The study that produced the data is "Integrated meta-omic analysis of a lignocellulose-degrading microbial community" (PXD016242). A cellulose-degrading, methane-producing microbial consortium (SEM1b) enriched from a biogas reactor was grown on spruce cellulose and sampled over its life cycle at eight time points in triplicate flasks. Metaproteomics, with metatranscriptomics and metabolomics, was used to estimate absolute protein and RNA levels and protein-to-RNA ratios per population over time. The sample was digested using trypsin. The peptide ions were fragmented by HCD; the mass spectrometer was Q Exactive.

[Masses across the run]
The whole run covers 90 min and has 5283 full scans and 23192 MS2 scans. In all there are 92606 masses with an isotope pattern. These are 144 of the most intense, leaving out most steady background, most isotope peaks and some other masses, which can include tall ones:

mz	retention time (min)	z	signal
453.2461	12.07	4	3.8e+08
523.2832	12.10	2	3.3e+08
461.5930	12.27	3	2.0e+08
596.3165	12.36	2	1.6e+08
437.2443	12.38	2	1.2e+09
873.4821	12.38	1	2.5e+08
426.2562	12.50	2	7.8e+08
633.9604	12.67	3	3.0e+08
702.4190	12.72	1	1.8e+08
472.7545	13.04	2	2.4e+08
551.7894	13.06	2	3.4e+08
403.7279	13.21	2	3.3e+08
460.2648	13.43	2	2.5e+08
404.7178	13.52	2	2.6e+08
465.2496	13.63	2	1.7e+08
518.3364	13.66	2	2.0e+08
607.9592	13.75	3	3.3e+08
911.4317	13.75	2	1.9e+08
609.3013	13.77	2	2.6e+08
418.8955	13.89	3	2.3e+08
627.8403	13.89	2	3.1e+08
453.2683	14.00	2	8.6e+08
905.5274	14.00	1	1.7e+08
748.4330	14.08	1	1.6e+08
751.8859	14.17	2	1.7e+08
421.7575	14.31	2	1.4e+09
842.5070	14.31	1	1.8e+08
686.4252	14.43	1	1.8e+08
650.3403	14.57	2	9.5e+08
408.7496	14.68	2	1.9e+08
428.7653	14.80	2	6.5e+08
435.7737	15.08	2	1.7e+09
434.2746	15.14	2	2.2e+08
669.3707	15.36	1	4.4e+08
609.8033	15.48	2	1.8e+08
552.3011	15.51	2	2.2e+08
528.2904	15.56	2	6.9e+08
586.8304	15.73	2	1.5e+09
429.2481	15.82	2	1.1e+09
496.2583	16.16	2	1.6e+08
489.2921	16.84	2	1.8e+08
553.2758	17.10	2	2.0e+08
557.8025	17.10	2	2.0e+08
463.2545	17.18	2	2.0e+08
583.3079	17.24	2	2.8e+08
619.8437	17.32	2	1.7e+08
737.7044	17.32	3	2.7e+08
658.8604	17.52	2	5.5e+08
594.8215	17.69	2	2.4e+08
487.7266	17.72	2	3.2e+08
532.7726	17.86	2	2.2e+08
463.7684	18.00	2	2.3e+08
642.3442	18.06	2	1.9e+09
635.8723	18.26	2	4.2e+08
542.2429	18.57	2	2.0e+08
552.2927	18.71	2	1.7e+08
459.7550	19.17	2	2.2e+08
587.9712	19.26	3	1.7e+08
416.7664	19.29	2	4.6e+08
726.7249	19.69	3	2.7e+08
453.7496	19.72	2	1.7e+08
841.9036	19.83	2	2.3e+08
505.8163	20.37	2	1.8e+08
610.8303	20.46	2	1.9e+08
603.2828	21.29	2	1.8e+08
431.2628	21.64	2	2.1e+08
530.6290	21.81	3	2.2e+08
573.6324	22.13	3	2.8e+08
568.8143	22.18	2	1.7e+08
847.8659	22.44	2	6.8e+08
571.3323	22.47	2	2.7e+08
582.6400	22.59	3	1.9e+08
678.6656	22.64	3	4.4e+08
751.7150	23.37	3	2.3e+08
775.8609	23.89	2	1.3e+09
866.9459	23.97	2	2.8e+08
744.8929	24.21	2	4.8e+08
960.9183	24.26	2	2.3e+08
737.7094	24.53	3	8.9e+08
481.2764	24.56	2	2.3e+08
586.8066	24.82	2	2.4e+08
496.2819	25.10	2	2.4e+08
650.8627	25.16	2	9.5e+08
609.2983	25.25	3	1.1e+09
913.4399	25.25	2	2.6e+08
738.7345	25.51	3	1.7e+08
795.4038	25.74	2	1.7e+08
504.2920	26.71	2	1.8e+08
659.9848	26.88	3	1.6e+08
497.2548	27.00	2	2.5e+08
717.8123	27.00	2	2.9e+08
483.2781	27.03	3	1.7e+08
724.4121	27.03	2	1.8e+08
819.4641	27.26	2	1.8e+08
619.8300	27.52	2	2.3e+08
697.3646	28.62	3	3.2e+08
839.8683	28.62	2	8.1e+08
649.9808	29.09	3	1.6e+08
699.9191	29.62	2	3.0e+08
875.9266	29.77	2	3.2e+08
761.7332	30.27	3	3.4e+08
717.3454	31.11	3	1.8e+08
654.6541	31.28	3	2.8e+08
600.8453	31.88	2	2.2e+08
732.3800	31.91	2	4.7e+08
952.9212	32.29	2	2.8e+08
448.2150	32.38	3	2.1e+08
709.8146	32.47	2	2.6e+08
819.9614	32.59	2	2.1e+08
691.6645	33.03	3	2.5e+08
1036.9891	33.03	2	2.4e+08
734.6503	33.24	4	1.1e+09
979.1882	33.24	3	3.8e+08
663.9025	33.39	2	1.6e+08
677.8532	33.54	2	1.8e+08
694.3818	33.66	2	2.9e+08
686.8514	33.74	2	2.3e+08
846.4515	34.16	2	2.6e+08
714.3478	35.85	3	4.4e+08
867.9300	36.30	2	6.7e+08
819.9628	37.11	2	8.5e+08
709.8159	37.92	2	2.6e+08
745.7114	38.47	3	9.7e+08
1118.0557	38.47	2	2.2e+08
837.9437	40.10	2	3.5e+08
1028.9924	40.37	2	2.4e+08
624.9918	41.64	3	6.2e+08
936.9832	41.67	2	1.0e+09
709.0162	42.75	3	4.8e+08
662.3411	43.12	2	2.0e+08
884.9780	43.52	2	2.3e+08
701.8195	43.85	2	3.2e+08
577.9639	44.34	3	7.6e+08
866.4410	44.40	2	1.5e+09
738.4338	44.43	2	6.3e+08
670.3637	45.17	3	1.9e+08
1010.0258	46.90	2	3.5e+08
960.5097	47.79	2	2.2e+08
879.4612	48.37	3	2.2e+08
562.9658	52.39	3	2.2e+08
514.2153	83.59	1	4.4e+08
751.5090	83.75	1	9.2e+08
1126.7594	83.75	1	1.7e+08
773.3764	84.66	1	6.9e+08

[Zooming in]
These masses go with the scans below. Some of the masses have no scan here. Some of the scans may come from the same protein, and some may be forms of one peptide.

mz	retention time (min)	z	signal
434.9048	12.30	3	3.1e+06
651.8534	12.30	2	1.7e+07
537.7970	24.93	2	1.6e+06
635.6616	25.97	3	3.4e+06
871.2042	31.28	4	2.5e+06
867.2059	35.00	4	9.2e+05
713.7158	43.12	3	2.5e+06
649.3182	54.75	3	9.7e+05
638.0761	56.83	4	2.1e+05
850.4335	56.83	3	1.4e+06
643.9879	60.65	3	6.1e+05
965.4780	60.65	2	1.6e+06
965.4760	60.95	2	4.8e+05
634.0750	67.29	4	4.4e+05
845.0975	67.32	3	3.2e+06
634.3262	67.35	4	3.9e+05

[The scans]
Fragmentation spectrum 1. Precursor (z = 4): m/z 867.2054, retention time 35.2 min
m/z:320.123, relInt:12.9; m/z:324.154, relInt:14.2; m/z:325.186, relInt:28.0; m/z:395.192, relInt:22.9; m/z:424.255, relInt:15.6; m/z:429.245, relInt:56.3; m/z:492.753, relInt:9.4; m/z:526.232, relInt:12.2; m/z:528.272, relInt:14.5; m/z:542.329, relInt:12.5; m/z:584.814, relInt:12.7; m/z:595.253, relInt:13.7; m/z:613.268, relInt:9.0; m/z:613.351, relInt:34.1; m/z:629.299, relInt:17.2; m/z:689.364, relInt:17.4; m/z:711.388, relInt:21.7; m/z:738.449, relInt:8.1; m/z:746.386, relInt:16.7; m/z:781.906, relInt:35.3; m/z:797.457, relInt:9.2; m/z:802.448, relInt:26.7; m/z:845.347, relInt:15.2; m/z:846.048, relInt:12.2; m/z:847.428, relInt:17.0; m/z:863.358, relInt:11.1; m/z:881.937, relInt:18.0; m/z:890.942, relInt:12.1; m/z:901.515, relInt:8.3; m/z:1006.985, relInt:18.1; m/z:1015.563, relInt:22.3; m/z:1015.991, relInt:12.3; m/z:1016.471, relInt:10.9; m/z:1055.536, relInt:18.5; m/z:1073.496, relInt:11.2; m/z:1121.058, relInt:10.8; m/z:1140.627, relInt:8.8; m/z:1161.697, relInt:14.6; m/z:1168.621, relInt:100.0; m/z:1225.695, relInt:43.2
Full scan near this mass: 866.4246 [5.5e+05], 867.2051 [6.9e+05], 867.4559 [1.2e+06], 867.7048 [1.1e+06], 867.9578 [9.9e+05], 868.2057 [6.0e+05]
Ranked matches:
1. ILNHPNTGHALPPEAMSYSPIPLNVIM(+15.99)LPGQK | 90%
Source protein: TldD/PmbA family protein, putative (COPRO5265_0060, B5Y6N5, Coprothermobacter proteolyticus)
Annotated peaks:
429.245 y4
542.329 y5
802.448 y7
901.515 y8
1015.563 y9
1225.695 y11
613.351 y11 2+
492.753 b9 2+
1055.536 b10
528.272 b10 2+
1168.621 b11
584.814 b11 2+
746.386 b14 2+
781.906 b15 2+
890.942 b17 2+
1015.991 b19 2+
1121.058 b21 2+
738.449 y7-CH4SO
1161.697 y11-CH4SO
881.937 b17-H2O 2+
1006.985 b19-H2O 2+
1140.627 a11
324.154 int PPE
325.186 int PLN
395.192 int PPEA
424.255 int PLNV
526.232 int PPEAM
613.268 int PPEAMS

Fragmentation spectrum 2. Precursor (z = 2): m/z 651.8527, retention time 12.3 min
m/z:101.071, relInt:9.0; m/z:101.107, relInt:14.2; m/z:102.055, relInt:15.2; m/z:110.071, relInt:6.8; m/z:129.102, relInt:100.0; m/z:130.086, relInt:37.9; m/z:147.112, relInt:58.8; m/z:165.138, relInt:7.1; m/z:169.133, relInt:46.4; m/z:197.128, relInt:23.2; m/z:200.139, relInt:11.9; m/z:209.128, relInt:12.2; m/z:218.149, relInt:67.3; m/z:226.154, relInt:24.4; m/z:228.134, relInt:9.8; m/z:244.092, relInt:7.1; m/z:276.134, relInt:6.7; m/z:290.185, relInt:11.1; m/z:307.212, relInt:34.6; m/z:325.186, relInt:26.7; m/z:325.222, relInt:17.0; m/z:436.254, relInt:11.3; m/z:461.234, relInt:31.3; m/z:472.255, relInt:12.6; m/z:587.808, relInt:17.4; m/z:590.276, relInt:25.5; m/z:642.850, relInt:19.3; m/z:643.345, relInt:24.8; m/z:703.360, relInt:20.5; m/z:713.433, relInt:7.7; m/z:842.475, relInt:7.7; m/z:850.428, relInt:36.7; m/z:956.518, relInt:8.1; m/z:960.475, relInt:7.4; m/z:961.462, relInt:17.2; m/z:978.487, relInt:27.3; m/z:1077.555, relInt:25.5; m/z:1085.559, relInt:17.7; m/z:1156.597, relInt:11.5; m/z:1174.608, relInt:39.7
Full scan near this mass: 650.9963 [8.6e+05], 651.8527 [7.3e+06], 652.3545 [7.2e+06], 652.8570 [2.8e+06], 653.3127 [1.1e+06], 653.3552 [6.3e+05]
Ranked matches:
1. KPVQFIEGGEAK | 90%
Source protein: TldD/PmbA family protein, putative (COPRO5265_0060, B5Y6N5, Coprothermobacter proteolyticus)
Annotated peaks:
147.112 y1
218.149 y2
461.234 y5
590.276 y6
703.360 y7
850.428 y8
978.487 y9
1077.555 y10
1174.608 y11
587.808 y11 2+
226.154 b2
325.222 b3
713.433 b6
842.475 b7
956.518 b9
1085.559 b10
1156.597 b11
129.102 y1-H2O
130.086 y1-NH3
200.139 y2-H2O
960.475 y9-H2O
961.462 y9-NH3
209.128 b2-NH3
307.212 b3-H2O
436.254 b4-NH3
101.107 a1
642.850 parent-H2O 2+
643.345 parent-NH3 2+
169.133 int PV-CO
197.128 int PV
228.134 int VQ
244.092 int EGG
276.134 int QF
325.186 int PVQ
472.255 int PVQF
101.071 Q immonium
102.055 E immonium

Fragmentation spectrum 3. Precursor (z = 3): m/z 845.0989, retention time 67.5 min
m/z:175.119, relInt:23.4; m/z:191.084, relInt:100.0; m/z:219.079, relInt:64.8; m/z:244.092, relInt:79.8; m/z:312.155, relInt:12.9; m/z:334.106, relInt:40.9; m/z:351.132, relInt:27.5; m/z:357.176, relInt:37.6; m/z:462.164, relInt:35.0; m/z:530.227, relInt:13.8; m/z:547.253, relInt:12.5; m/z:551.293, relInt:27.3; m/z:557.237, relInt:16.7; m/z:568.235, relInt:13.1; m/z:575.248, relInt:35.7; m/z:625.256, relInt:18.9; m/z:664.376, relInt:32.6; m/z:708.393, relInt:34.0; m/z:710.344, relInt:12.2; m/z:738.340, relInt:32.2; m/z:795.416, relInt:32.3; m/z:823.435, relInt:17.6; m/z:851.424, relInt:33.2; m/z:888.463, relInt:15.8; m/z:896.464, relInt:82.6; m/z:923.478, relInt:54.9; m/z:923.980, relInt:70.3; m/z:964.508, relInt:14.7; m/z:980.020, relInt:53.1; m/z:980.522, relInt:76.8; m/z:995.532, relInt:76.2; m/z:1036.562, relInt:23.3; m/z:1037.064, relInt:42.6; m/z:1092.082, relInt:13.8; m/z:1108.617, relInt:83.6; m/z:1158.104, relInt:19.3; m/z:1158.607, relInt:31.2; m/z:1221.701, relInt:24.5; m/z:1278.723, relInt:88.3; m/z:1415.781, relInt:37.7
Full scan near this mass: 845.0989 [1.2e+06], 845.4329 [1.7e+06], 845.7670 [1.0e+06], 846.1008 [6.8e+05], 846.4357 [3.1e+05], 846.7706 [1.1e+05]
Ranked matches:
1. SMDQLIAETEHGIIVTMLNYVR | 99%
Source protein: TldD/PmbA family protein, putative (COPRO5265_0060, B5Y6N5, Coprothermobacter proteolyticus)
Annotated peaks:
175.119 y1
551.293 y4
664.376 y5
795.416 y6
896.464 y7
995.532 y8
1108.617 y9
1221.701 y10
1278.723 y11
1415.781 y12
708.393 y12 2+
823.435 y14 2+
923.478 y16 2+
980.020 y17 2+
1036.562 y18 2+
1158.104 y20 2+
219.079 b2
334.106 b3
462.164 b4
575.248 b5
1092.082 y19-NH3 2+
557.237 b5-H2O
191.084 a2
547.253 a5
244.092 int DQ
357.176 int DQL
923.980 y16 2+ M+1
980.522 y17 2+ M+1
1037.064 y18 2+ M+1
1158.607 y20 2+ M+1

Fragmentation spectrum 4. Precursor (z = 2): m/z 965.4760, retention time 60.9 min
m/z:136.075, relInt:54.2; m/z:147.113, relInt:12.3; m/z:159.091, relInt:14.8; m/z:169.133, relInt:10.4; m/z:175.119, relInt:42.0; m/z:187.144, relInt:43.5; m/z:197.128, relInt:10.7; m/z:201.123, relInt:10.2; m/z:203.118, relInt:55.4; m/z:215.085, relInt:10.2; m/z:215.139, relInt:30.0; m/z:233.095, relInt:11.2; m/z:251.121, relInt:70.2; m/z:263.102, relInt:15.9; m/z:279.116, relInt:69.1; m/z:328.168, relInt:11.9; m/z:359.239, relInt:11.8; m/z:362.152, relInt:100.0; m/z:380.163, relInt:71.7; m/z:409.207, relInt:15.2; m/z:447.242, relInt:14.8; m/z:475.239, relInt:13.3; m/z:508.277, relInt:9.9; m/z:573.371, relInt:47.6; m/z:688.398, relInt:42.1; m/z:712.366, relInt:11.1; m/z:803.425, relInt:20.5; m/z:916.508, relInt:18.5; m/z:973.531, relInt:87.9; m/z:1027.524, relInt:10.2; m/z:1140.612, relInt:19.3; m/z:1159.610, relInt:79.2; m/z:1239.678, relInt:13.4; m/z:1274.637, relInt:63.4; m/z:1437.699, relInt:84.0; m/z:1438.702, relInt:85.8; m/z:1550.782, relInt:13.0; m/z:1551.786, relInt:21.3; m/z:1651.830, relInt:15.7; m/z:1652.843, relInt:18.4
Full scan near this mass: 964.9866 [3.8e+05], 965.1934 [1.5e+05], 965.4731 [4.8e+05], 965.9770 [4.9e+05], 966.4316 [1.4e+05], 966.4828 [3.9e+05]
Ranked matches:
1. FMTIYDWGLDDLTALR | 99%
Source protein: TldD/PmbA family protein, putative (COPRO5265_0060, B5Y6N5, Coprothermobacter proteolyticus)
Annotated peaks:
175.119 y1
359.239 y3
573.371 y5
688.398 y6
803.425 y7
916.508 y8
973.531 y9
1159.610 y10
1274.637 y11
1437.699 y12
1550.782 y13
1651.830 y14
279.116 b2
380.163 b3
362.152 b3-H2O
475.239 b4-H2O
251.121 a2
187.144 int TI-CO
197.128 int TI-H2O
215.085 int MT-H2O
215.139 int TI
233.095 int MT
136.075 Y immonium
159.091 W immonium
1438.702 y12 M+1
1551.786 y13 M+1
1652.843 y14 M+1

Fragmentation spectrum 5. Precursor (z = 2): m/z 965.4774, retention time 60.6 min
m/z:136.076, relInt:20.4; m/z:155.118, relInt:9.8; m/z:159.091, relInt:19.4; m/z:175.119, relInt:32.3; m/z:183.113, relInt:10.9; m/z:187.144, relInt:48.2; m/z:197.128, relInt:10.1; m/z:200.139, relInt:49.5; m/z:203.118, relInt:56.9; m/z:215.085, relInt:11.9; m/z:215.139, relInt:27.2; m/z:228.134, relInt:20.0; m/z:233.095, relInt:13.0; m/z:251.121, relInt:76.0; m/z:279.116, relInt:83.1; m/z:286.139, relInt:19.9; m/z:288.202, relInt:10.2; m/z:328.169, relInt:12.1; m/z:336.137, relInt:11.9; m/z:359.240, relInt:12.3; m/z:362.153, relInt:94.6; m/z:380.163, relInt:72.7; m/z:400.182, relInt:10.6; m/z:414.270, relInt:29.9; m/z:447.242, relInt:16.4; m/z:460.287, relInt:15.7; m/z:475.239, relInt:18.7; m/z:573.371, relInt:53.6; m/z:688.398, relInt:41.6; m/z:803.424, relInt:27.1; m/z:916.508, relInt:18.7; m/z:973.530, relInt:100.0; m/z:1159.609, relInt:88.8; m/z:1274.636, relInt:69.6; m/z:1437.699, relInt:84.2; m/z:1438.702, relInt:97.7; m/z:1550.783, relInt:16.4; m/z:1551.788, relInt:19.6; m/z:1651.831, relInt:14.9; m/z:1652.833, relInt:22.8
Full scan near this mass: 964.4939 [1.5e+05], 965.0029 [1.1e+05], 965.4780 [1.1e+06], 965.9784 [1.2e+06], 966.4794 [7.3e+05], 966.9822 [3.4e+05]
The same precursor as scan 4 and at about the same time. Shared peaks include that scan's y7, y8, y9, y10, y11, y12, y13 and y14.
Ranked matches:
1. FMTIYDWGLDDLTALR | 99%
Source protein: TldD/PmbA family protein, putative (COPRO5265_0060, B5Y6N5, Coprothermobacter proteolyticus)
Annotated peaks:
175.119 y1
288.202 y2
359.240 y3
460.287 y4
573.371 y5
688.398 y6
803.424 y7
916.508 y8
973.530 y9
1159.609 y10
1274.636 y11
1437.699 y12
1550.783 y13
1651.831 y14
279.116 b2
380.163 b3
362.153 b3-H2O
475.239 b4-H2O
251.121 a2
187.144 int TI-CO
197.128 int TI-H2O
215.085 int MT-H2O
215.139 int TI
233.095 int MT
286.139 int GLD
136.076 Y immonium
159.091 W immonium
1438.702 y12 M+1
1551.788 y13 M+1
1652.833 y14 M+1

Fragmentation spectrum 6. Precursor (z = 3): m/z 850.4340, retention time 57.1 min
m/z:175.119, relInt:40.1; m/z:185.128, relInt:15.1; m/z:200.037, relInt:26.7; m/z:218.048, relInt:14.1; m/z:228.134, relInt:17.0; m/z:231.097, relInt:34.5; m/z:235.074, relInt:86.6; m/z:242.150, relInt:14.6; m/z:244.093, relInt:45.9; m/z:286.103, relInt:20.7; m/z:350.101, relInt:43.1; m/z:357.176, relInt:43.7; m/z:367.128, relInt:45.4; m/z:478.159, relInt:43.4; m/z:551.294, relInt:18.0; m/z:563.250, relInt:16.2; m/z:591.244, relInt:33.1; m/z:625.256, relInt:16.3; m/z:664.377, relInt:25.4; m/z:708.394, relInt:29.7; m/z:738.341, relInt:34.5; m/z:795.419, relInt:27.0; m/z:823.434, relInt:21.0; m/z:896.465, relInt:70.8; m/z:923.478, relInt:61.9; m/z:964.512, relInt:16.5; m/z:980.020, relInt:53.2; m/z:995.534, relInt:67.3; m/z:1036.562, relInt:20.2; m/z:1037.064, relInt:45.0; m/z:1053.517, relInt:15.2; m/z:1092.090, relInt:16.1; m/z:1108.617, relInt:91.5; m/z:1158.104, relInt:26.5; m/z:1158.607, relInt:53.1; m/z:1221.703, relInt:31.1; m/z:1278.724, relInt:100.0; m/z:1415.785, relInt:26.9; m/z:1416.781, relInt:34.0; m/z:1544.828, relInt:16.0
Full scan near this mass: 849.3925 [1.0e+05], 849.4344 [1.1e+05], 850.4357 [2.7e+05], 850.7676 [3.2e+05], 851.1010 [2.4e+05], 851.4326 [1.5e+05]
Against scan 3, this peptide measures about 16.01 Da heavier. The peaks in common include that scan's y11, y12, y12 2+, y14 2+, y16 2+, y17 2+, y18 2+ and y20 2+. Moved by the same mass: scan 3's b4 to 478.159, b5 to 591.244.
Ranked matches:
1. SM(+15.99)DQLIAETEHGIIVTMLNYVR | 90%
Source protein: TldD/PmbA family protein, putative (COPRO5265_0060, B5Y6N5, Coprothermobacter proteolyticus)
Annotated peaks:
175.119 y1
551.294 y4
664.377 y5
795.419 y6
896.465 y7
995.534 y8
1108.617 y9
1221.703 y10
1278.724 y11
1415.785 y12
708.394 y12 2+
1544.828 y13
823.434 y14 2+
923.478 y16 2+
980.020 y17 2+
1036.562 y18 2+
1158.104 y20 2+
235.074 b2
350.101 b3
478.159 b4
591.244 b5
286.103 b3-CH4SO
563.250 a5
185.128 int IA
228.134 int LN
231.097 int ET
242.150 int QL
244.093 int DQ
357.176 int DQL
1037.064 y18 2+ M+1
1158.607 y20 2+ M+1
1416.781 y12 M+1

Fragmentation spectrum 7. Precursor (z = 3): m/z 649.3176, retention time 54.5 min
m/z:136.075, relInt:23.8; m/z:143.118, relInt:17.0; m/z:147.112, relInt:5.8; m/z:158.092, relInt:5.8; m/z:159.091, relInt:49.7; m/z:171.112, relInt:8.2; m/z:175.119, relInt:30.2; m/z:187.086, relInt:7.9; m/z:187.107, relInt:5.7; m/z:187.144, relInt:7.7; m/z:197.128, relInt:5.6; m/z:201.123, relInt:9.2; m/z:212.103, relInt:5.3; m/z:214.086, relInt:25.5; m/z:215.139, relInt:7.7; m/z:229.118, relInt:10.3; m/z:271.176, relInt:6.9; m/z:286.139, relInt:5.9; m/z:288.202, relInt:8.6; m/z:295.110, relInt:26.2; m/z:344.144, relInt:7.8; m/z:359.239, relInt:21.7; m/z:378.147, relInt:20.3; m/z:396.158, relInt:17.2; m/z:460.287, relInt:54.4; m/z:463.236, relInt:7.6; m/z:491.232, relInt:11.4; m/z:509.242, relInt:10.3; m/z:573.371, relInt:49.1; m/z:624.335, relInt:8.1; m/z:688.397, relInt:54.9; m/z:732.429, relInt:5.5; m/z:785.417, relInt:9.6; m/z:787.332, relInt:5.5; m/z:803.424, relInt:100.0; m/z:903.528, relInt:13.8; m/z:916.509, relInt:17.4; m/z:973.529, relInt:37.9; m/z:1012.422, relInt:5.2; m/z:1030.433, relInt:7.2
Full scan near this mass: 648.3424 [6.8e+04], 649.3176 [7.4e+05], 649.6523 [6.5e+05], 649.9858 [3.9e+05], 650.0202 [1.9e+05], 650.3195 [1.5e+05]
Relative to scan 5, this peptide measures about 15.99 Da heavier. Shared peaks include scan 5's y2, y3, y4, y5, y6, y7, y8 and y9. Moved by the same mass: that scan's b2 to 295.110, b3 to 396.158.
Ranked matches:
1. FM(+15.99)TIYDWGLDDLTALR | 99%
Source protein: TldD/PmbA family protein, putative (COPRO5265_0060, B5Y6N5, Coprothermobacter proteolyticus)
Annotated peaks:
175.119 y1
288.202 y2
359.239 y3
460.287 y4
573.371 y5
688.397 y6
803.424 y7
916.509 y8
973.529 y9
295.110 b2
396.158 b3
509.242 b4
787.332 b6
1030.433 b8
158.092 y1-NH3
271.176 y2-NH3
785.417 y7-H2O
378.147 b3-H2O
491.232 b4-H2O
1012.422 b8-H2O
143.118 int GL-CO
171.112 int GL
187.144 int TI-CO
197.128 int TI-H2O
201.123 int LD-CO
215.139 int TI
229.118 int LD
286.139 int GLD
344.144 int LDD
136.075 Y immonium
159.091 W immonium

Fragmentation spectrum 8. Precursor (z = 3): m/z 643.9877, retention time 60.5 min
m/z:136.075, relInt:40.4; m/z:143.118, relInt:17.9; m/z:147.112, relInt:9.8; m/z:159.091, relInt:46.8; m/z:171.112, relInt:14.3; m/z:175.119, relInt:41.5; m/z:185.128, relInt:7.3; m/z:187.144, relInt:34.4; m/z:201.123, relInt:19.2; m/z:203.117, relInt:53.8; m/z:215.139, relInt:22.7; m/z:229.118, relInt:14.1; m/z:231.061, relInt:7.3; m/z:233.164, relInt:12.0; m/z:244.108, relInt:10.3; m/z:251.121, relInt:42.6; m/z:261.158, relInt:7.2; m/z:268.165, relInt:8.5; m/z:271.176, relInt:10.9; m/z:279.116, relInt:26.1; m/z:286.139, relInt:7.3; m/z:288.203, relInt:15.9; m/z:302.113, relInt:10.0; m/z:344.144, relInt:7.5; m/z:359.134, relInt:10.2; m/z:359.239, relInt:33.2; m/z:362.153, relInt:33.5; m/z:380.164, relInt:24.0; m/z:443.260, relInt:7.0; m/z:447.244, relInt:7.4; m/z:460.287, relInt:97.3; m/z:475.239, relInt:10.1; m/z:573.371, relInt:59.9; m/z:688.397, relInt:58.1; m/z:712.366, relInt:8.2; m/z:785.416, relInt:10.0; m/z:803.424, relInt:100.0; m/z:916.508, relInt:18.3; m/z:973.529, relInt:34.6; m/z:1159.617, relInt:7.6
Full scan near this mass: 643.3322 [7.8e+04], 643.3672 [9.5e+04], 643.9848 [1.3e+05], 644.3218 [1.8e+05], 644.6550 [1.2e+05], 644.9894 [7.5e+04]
Same neutral mass as scan 5, at another charge and at about the same time. Shared peaks include scan 5's y3, y4, y5, y6, y7, y8, y9 and y10.
Ranked matches:
1. FMTIYDWGLDDLTALR | 99%
Source protein: TldD/PmbA family protein, putative (COPRO5265_0060, B5Y6N5, Coprothermobacter proteolyticus)
Annotated peaks:
175.119 y1
288.203 y2
359.239 y3
460.287 y4
573.371 y5
688.397 y6
803.424 y7
916.508 y8
973.529 y9
1159.617 y10
279.116 b2
380.164 b3
271.176 y2-NH3
443.260 y4-NH3
785.416 y7-H2O
362.153 b3-H2O
475.239 b4-H2O
251.121 a2
143.118 int GL-CO
171.112 int GL
185.128 int AL
187.144 int TI-CO
201.123 int LD-CO
215.139 int TI
229.118 int LD
231.061 int DD
244.108 int WG
286.139 int GLD
302.113 int DW
344.144 int LDD
359.134 int DWG
136.075 Y immonium
159.091 W immonium

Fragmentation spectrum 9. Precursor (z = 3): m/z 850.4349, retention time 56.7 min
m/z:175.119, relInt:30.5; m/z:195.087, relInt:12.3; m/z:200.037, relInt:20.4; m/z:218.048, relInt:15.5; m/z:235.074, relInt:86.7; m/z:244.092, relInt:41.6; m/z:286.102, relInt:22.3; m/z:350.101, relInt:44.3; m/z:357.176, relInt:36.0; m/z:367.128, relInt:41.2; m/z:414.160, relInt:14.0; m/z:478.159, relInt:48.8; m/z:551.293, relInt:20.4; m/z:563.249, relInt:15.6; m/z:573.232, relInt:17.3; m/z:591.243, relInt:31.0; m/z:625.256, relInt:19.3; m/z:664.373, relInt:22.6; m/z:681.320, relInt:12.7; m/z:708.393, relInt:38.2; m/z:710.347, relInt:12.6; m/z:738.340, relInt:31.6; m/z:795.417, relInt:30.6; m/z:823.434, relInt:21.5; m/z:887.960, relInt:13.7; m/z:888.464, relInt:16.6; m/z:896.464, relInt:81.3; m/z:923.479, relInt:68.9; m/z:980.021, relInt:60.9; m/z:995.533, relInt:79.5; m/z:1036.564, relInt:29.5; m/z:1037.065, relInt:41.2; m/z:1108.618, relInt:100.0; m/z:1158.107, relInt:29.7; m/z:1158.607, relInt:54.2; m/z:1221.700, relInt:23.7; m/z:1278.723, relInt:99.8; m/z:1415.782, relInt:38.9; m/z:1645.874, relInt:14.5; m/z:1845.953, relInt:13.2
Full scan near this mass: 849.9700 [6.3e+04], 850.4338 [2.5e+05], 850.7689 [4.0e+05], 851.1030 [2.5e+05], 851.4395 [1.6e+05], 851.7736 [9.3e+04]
Same precursor as scan 6 and at about the same time. The peaks in common include scan 6's y11, y12, y12 2+, y14 2+, y16 2+, y17 2+, y18 2+ and y20 2+.
Ranked matches:
1. SM(+15.99)DQLIAETEHGIIVTMLNYVR | 90%
Source protein: TldD/PmbA family protein, putative (COPRO5265_0060, B5Y6N5, Coprothermobacter proteolyticus)
Annotated peaks:
175.119 y1
551.293 y4
664.373 y5
795.417 y6
896.464 y7
995.533 y8
1108.618 y9
1221.700 y10
1278.723 y11
1415.782 y12
708.393 y12 2+
1645.874 y14
823.434 y14 2+
887.960 y15 2+
1845.953 y16
923.479 y16 2+
980.021 y17 2+
1036.564 y18 2+
1158.107 y20 2+
235.074 b2
350.101 b3
478.159 b4
591.243 b5
286.102 b3-CH4SO
414.160 b4-CH4SO
573.232 b5-H2O
563.249 a5
195.087 int HG
244.092 int DQ
357.176 int DQL
888.464 y15 2+ M+1
1037.065 y18 2+ M+1
1158.607 y20 2+ M+1

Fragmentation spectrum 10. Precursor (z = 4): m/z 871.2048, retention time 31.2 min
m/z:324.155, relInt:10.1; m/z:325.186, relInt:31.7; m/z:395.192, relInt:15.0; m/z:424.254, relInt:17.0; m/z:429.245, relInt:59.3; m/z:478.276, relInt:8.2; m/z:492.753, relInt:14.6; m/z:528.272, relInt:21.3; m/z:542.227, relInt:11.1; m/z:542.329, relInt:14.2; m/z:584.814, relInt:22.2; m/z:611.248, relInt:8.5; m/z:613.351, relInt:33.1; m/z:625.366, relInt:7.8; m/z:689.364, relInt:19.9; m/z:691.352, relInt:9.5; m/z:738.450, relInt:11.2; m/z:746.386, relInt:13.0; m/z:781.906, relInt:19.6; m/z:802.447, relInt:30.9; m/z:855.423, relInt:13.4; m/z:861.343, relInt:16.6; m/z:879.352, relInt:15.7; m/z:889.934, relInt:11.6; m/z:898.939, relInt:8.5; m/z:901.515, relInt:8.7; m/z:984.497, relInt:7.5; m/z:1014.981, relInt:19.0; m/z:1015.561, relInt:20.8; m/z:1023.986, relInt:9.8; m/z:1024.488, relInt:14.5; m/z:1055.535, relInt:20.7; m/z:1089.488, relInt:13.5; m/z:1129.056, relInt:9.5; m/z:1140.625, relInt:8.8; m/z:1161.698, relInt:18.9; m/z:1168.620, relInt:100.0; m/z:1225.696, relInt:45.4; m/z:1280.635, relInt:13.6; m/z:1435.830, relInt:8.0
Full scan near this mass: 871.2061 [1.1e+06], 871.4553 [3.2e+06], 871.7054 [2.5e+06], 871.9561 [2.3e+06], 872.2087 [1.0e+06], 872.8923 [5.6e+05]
Compared with scan 1, the neutral mass is about 16.00 Da heavier. Recurring here: scan 1's b15 2+, y4, y5, y7, y8, y9, y11 and y11 2+. Moved by the same mass, divided by the ion's charge: scan 1's b17 2+ to 898.939, b19 2+ to 1023.986, b21 2+ to 1129.056.
Ranked matches:
1. ILNHPNTGHALPPEAM(+15.99)SYSPIPLNVIM(+15.99)LPGQK | 99%
Source protein: TldD/PmbA family protein, putative (COPRO5265_0060, B5Y6N5, Coprothermobacter proteolyticus)
Annotated peaks:
429.245 y4
542.329 y5
802.447 y7
901.515 y8
1015.561 y9
1225.696 y11
613.351 y11 2+
1435.830 y13
478.276 b4
984.497 b9
492.753 b9 2+
1055.535 b10
528.272 b10 2+
1168.620 b11
584.814 b11 2+
746.386 b14 2+
781.906 b15 2+
855.423 b16 2+
898.939 b17 2+
1023.986 b19 2+
1129.056 b21 2+
625.366 y6-CH4SO
738.450 y7-CH4SO
1161.698 y11-CH4SO
889.934 b17-H2O 2+
1014.981 b19-H2O 2+
1140.625 a11
324.155 int PPE
325.186 int PLN
395.192 int PPEA
424.254 int PLNV
542.227 int PPEAM(+15.99)
1024.488 b19 2+ M+1

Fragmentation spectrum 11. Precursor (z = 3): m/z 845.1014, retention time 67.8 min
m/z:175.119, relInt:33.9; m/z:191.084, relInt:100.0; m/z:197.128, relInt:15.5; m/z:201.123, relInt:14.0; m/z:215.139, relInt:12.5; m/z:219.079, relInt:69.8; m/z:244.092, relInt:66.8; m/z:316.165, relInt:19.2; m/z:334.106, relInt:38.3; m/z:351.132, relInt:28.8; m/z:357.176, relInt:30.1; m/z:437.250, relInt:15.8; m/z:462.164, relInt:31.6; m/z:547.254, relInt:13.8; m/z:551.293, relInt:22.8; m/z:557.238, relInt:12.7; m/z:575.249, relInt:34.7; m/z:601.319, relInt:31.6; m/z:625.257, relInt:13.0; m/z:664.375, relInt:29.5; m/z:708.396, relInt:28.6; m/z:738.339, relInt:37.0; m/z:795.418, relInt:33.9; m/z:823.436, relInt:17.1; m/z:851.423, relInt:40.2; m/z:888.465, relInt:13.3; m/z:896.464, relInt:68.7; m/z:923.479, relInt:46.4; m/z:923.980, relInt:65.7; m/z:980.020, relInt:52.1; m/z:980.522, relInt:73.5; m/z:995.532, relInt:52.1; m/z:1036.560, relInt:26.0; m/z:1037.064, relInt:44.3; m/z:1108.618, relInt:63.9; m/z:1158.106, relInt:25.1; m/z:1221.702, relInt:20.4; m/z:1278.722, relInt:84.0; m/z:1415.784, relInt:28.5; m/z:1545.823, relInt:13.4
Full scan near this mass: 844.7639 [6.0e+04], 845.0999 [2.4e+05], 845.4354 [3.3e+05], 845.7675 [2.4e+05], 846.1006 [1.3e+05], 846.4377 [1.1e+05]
Same precursor as scan 3 and at about the same time. Recurring here: scan 3's y11, y12, y12 2+, y14 2+, y16 2+, y17 2+, y18 2+ and y20 2+.
Ranked matches:
1. SMDQLIAETEHGIIVTMLNYVR | 99%
Source protein: TldD/PmbA family protein, putative (COPRO5265_0060, B5Y6N5, Coprothermobacter proteolyticus)
Annotated peaks:
175.119 y1
437.250 y3
551.293 y4
664.375 y5
795.418 y6
896.464 y7
995.532 y8
1108.618 y9
1221.702 y10
1278.722 y11
1415.784 y12
708.396 y12 2+
823.436 y14 2+
923.479 y16 2+
980.020 y17 2+
1036.560 y18 2+
1158.106 y20 2+
219.079 b2
334.106 b3
462.164 b4
575.249 b5
557.238 b5-H2O
191.084 a2
547.254 a5
201.123 int VT
244.092 int DQ
357.176 int DQL
923.980 y16 2+ M+1
980.522 y17 2+ M+1
1037.064 y18 2+ M+1

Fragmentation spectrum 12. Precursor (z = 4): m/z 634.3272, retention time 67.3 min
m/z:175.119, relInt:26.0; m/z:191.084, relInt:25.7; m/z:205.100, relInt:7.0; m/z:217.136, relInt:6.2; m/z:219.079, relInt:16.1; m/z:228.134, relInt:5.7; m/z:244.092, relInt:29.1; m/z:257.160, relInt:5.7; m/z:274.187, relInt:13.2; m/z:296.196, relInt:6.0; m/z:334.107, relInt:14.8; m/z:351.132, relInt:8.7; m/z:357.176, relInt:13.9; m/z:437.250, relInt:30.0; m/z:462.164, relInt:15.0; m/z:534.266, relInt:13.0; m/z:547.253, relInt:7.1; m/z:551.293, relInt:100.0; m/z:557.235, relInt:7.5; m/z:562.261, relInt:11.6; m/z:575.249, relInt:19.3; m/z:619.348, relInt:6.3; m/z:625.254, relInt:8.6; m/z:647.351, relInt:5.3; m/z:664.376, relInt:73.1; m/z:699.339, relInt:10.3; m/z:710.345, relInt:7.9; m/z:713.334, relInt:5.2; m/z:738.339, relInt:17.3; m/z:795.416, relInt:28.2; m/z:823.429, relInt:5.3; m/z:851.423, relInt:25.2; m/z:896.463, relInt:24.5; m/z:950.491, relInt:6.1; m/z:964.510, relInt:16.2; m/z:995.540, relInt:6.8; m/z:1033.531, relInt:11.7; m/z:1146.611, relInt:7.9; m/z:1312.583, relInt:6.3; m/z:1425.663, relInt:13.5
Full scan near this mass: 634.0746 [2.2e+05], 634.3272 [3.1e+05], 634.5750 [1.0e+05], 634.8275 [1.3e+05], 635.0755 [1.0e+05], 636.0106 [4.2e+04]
Ranked matches:
1. SMDQLIAETEHGIIVTMLNYVR picked at isotope +1 | 99%
Source protein: TldD/PmbA family protein, putative (COPRO5265_0060, B5Y6N5, Coprothermobacter proteolyticus)
Annotated peaks:
175.119 y1
274.187 y2
437.250 y3
551.293 y4
664.376 y5
795.416 y6
896.463 y7
995.540 y8
219.079 b2
334.107 b3
462.164 b4
575.249 b5
1312.583 b12
1425.663 b13
713.334 b13 2+
257.160 y2-NH3
534.266 y4-NH3
647.351 y5-NH3
557.235 b5-H2O
191.084 a2
547.253 a5
228.134 int LN
244.092 int DQ
357.176 int DQL

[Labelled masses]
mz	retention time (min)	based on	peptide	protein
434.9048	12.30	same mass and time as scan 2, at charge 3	KPVQFIEGGEAK	TldD/PmbA family protein, putative (B5Y6N5)
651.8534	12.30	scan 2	KPVQFIEGGEAK	TldD/PmbA family protein, putative (B5Y6N5)
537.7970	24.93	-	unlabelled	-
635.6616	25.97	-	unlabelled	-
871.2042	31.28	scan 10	ILNHPNTGHALPPEAM(+15.99)SYSPIPLNVIM(+15.99)LPGQK	TldD/PmbA family protein, putative (B5Y6N5)
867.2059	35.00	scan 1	ILNHPNTGHALPPEAMSYSPIPLNVIM(+15.99)LPGQK	TldD/PmbA family protein, putative (B5Y6N5)
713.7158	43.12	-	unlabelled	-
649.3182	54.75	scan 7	FM(+15.99)TIYDWGLDDLTALR	TldD/PmbA family protein, putative (B5Y6N5)
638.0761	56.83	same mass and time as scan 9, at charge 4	SM(+15.99)DQLIAETEHGIIVTMLNYVR	TldD/PmbA family protein, putative (B5Y6N5)
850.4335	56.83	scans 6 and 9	SM(+15.99)DQLIAETEHGIIVTMLNYVR	TldD/PmbA family protein, putative (B5Y6N5)
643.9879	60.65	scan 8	FMTIYDWGLDDLTALR	TldD/PmbA family protein, putative (B5Y6N5)
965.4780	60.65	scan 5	FMTIYDWGLDDLTALR	TldD/PmbA family protein, putative (B5Y6N5)
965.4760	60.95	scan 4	FMTIYDWGLDDLTALR	TldD/PmbA family protein, putative (B5Y6N5)
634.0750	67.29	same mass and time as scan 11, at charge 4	SMDQLIAETEHGIIVTMLNYVR	TldD/PmbA family protein, putative (B5Y6N5)
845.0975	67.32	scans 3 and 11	SMDQLIAETEHGIIVTMLNYVR	TldD/PmbA family protein, putative (B5Y6N5)
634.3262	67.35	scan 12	SMDQLIAETEHGIIVTMLNYVR picked at isotope +1	TldD/PmbA family protein, putative (B5Y6N5)

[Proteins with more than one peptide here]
- Scans 1, 2, 3, 4, 5, 6, 7, 8, 9, 10, 11 and 12: 4 peptides of TldD/PmbA family protein, putative (COPRO5265_0060, B5Y6N5, Coprothermobacter proteolyticus). These scans cover residues 265-280, 291-302 and 313-366 of its 442 residues.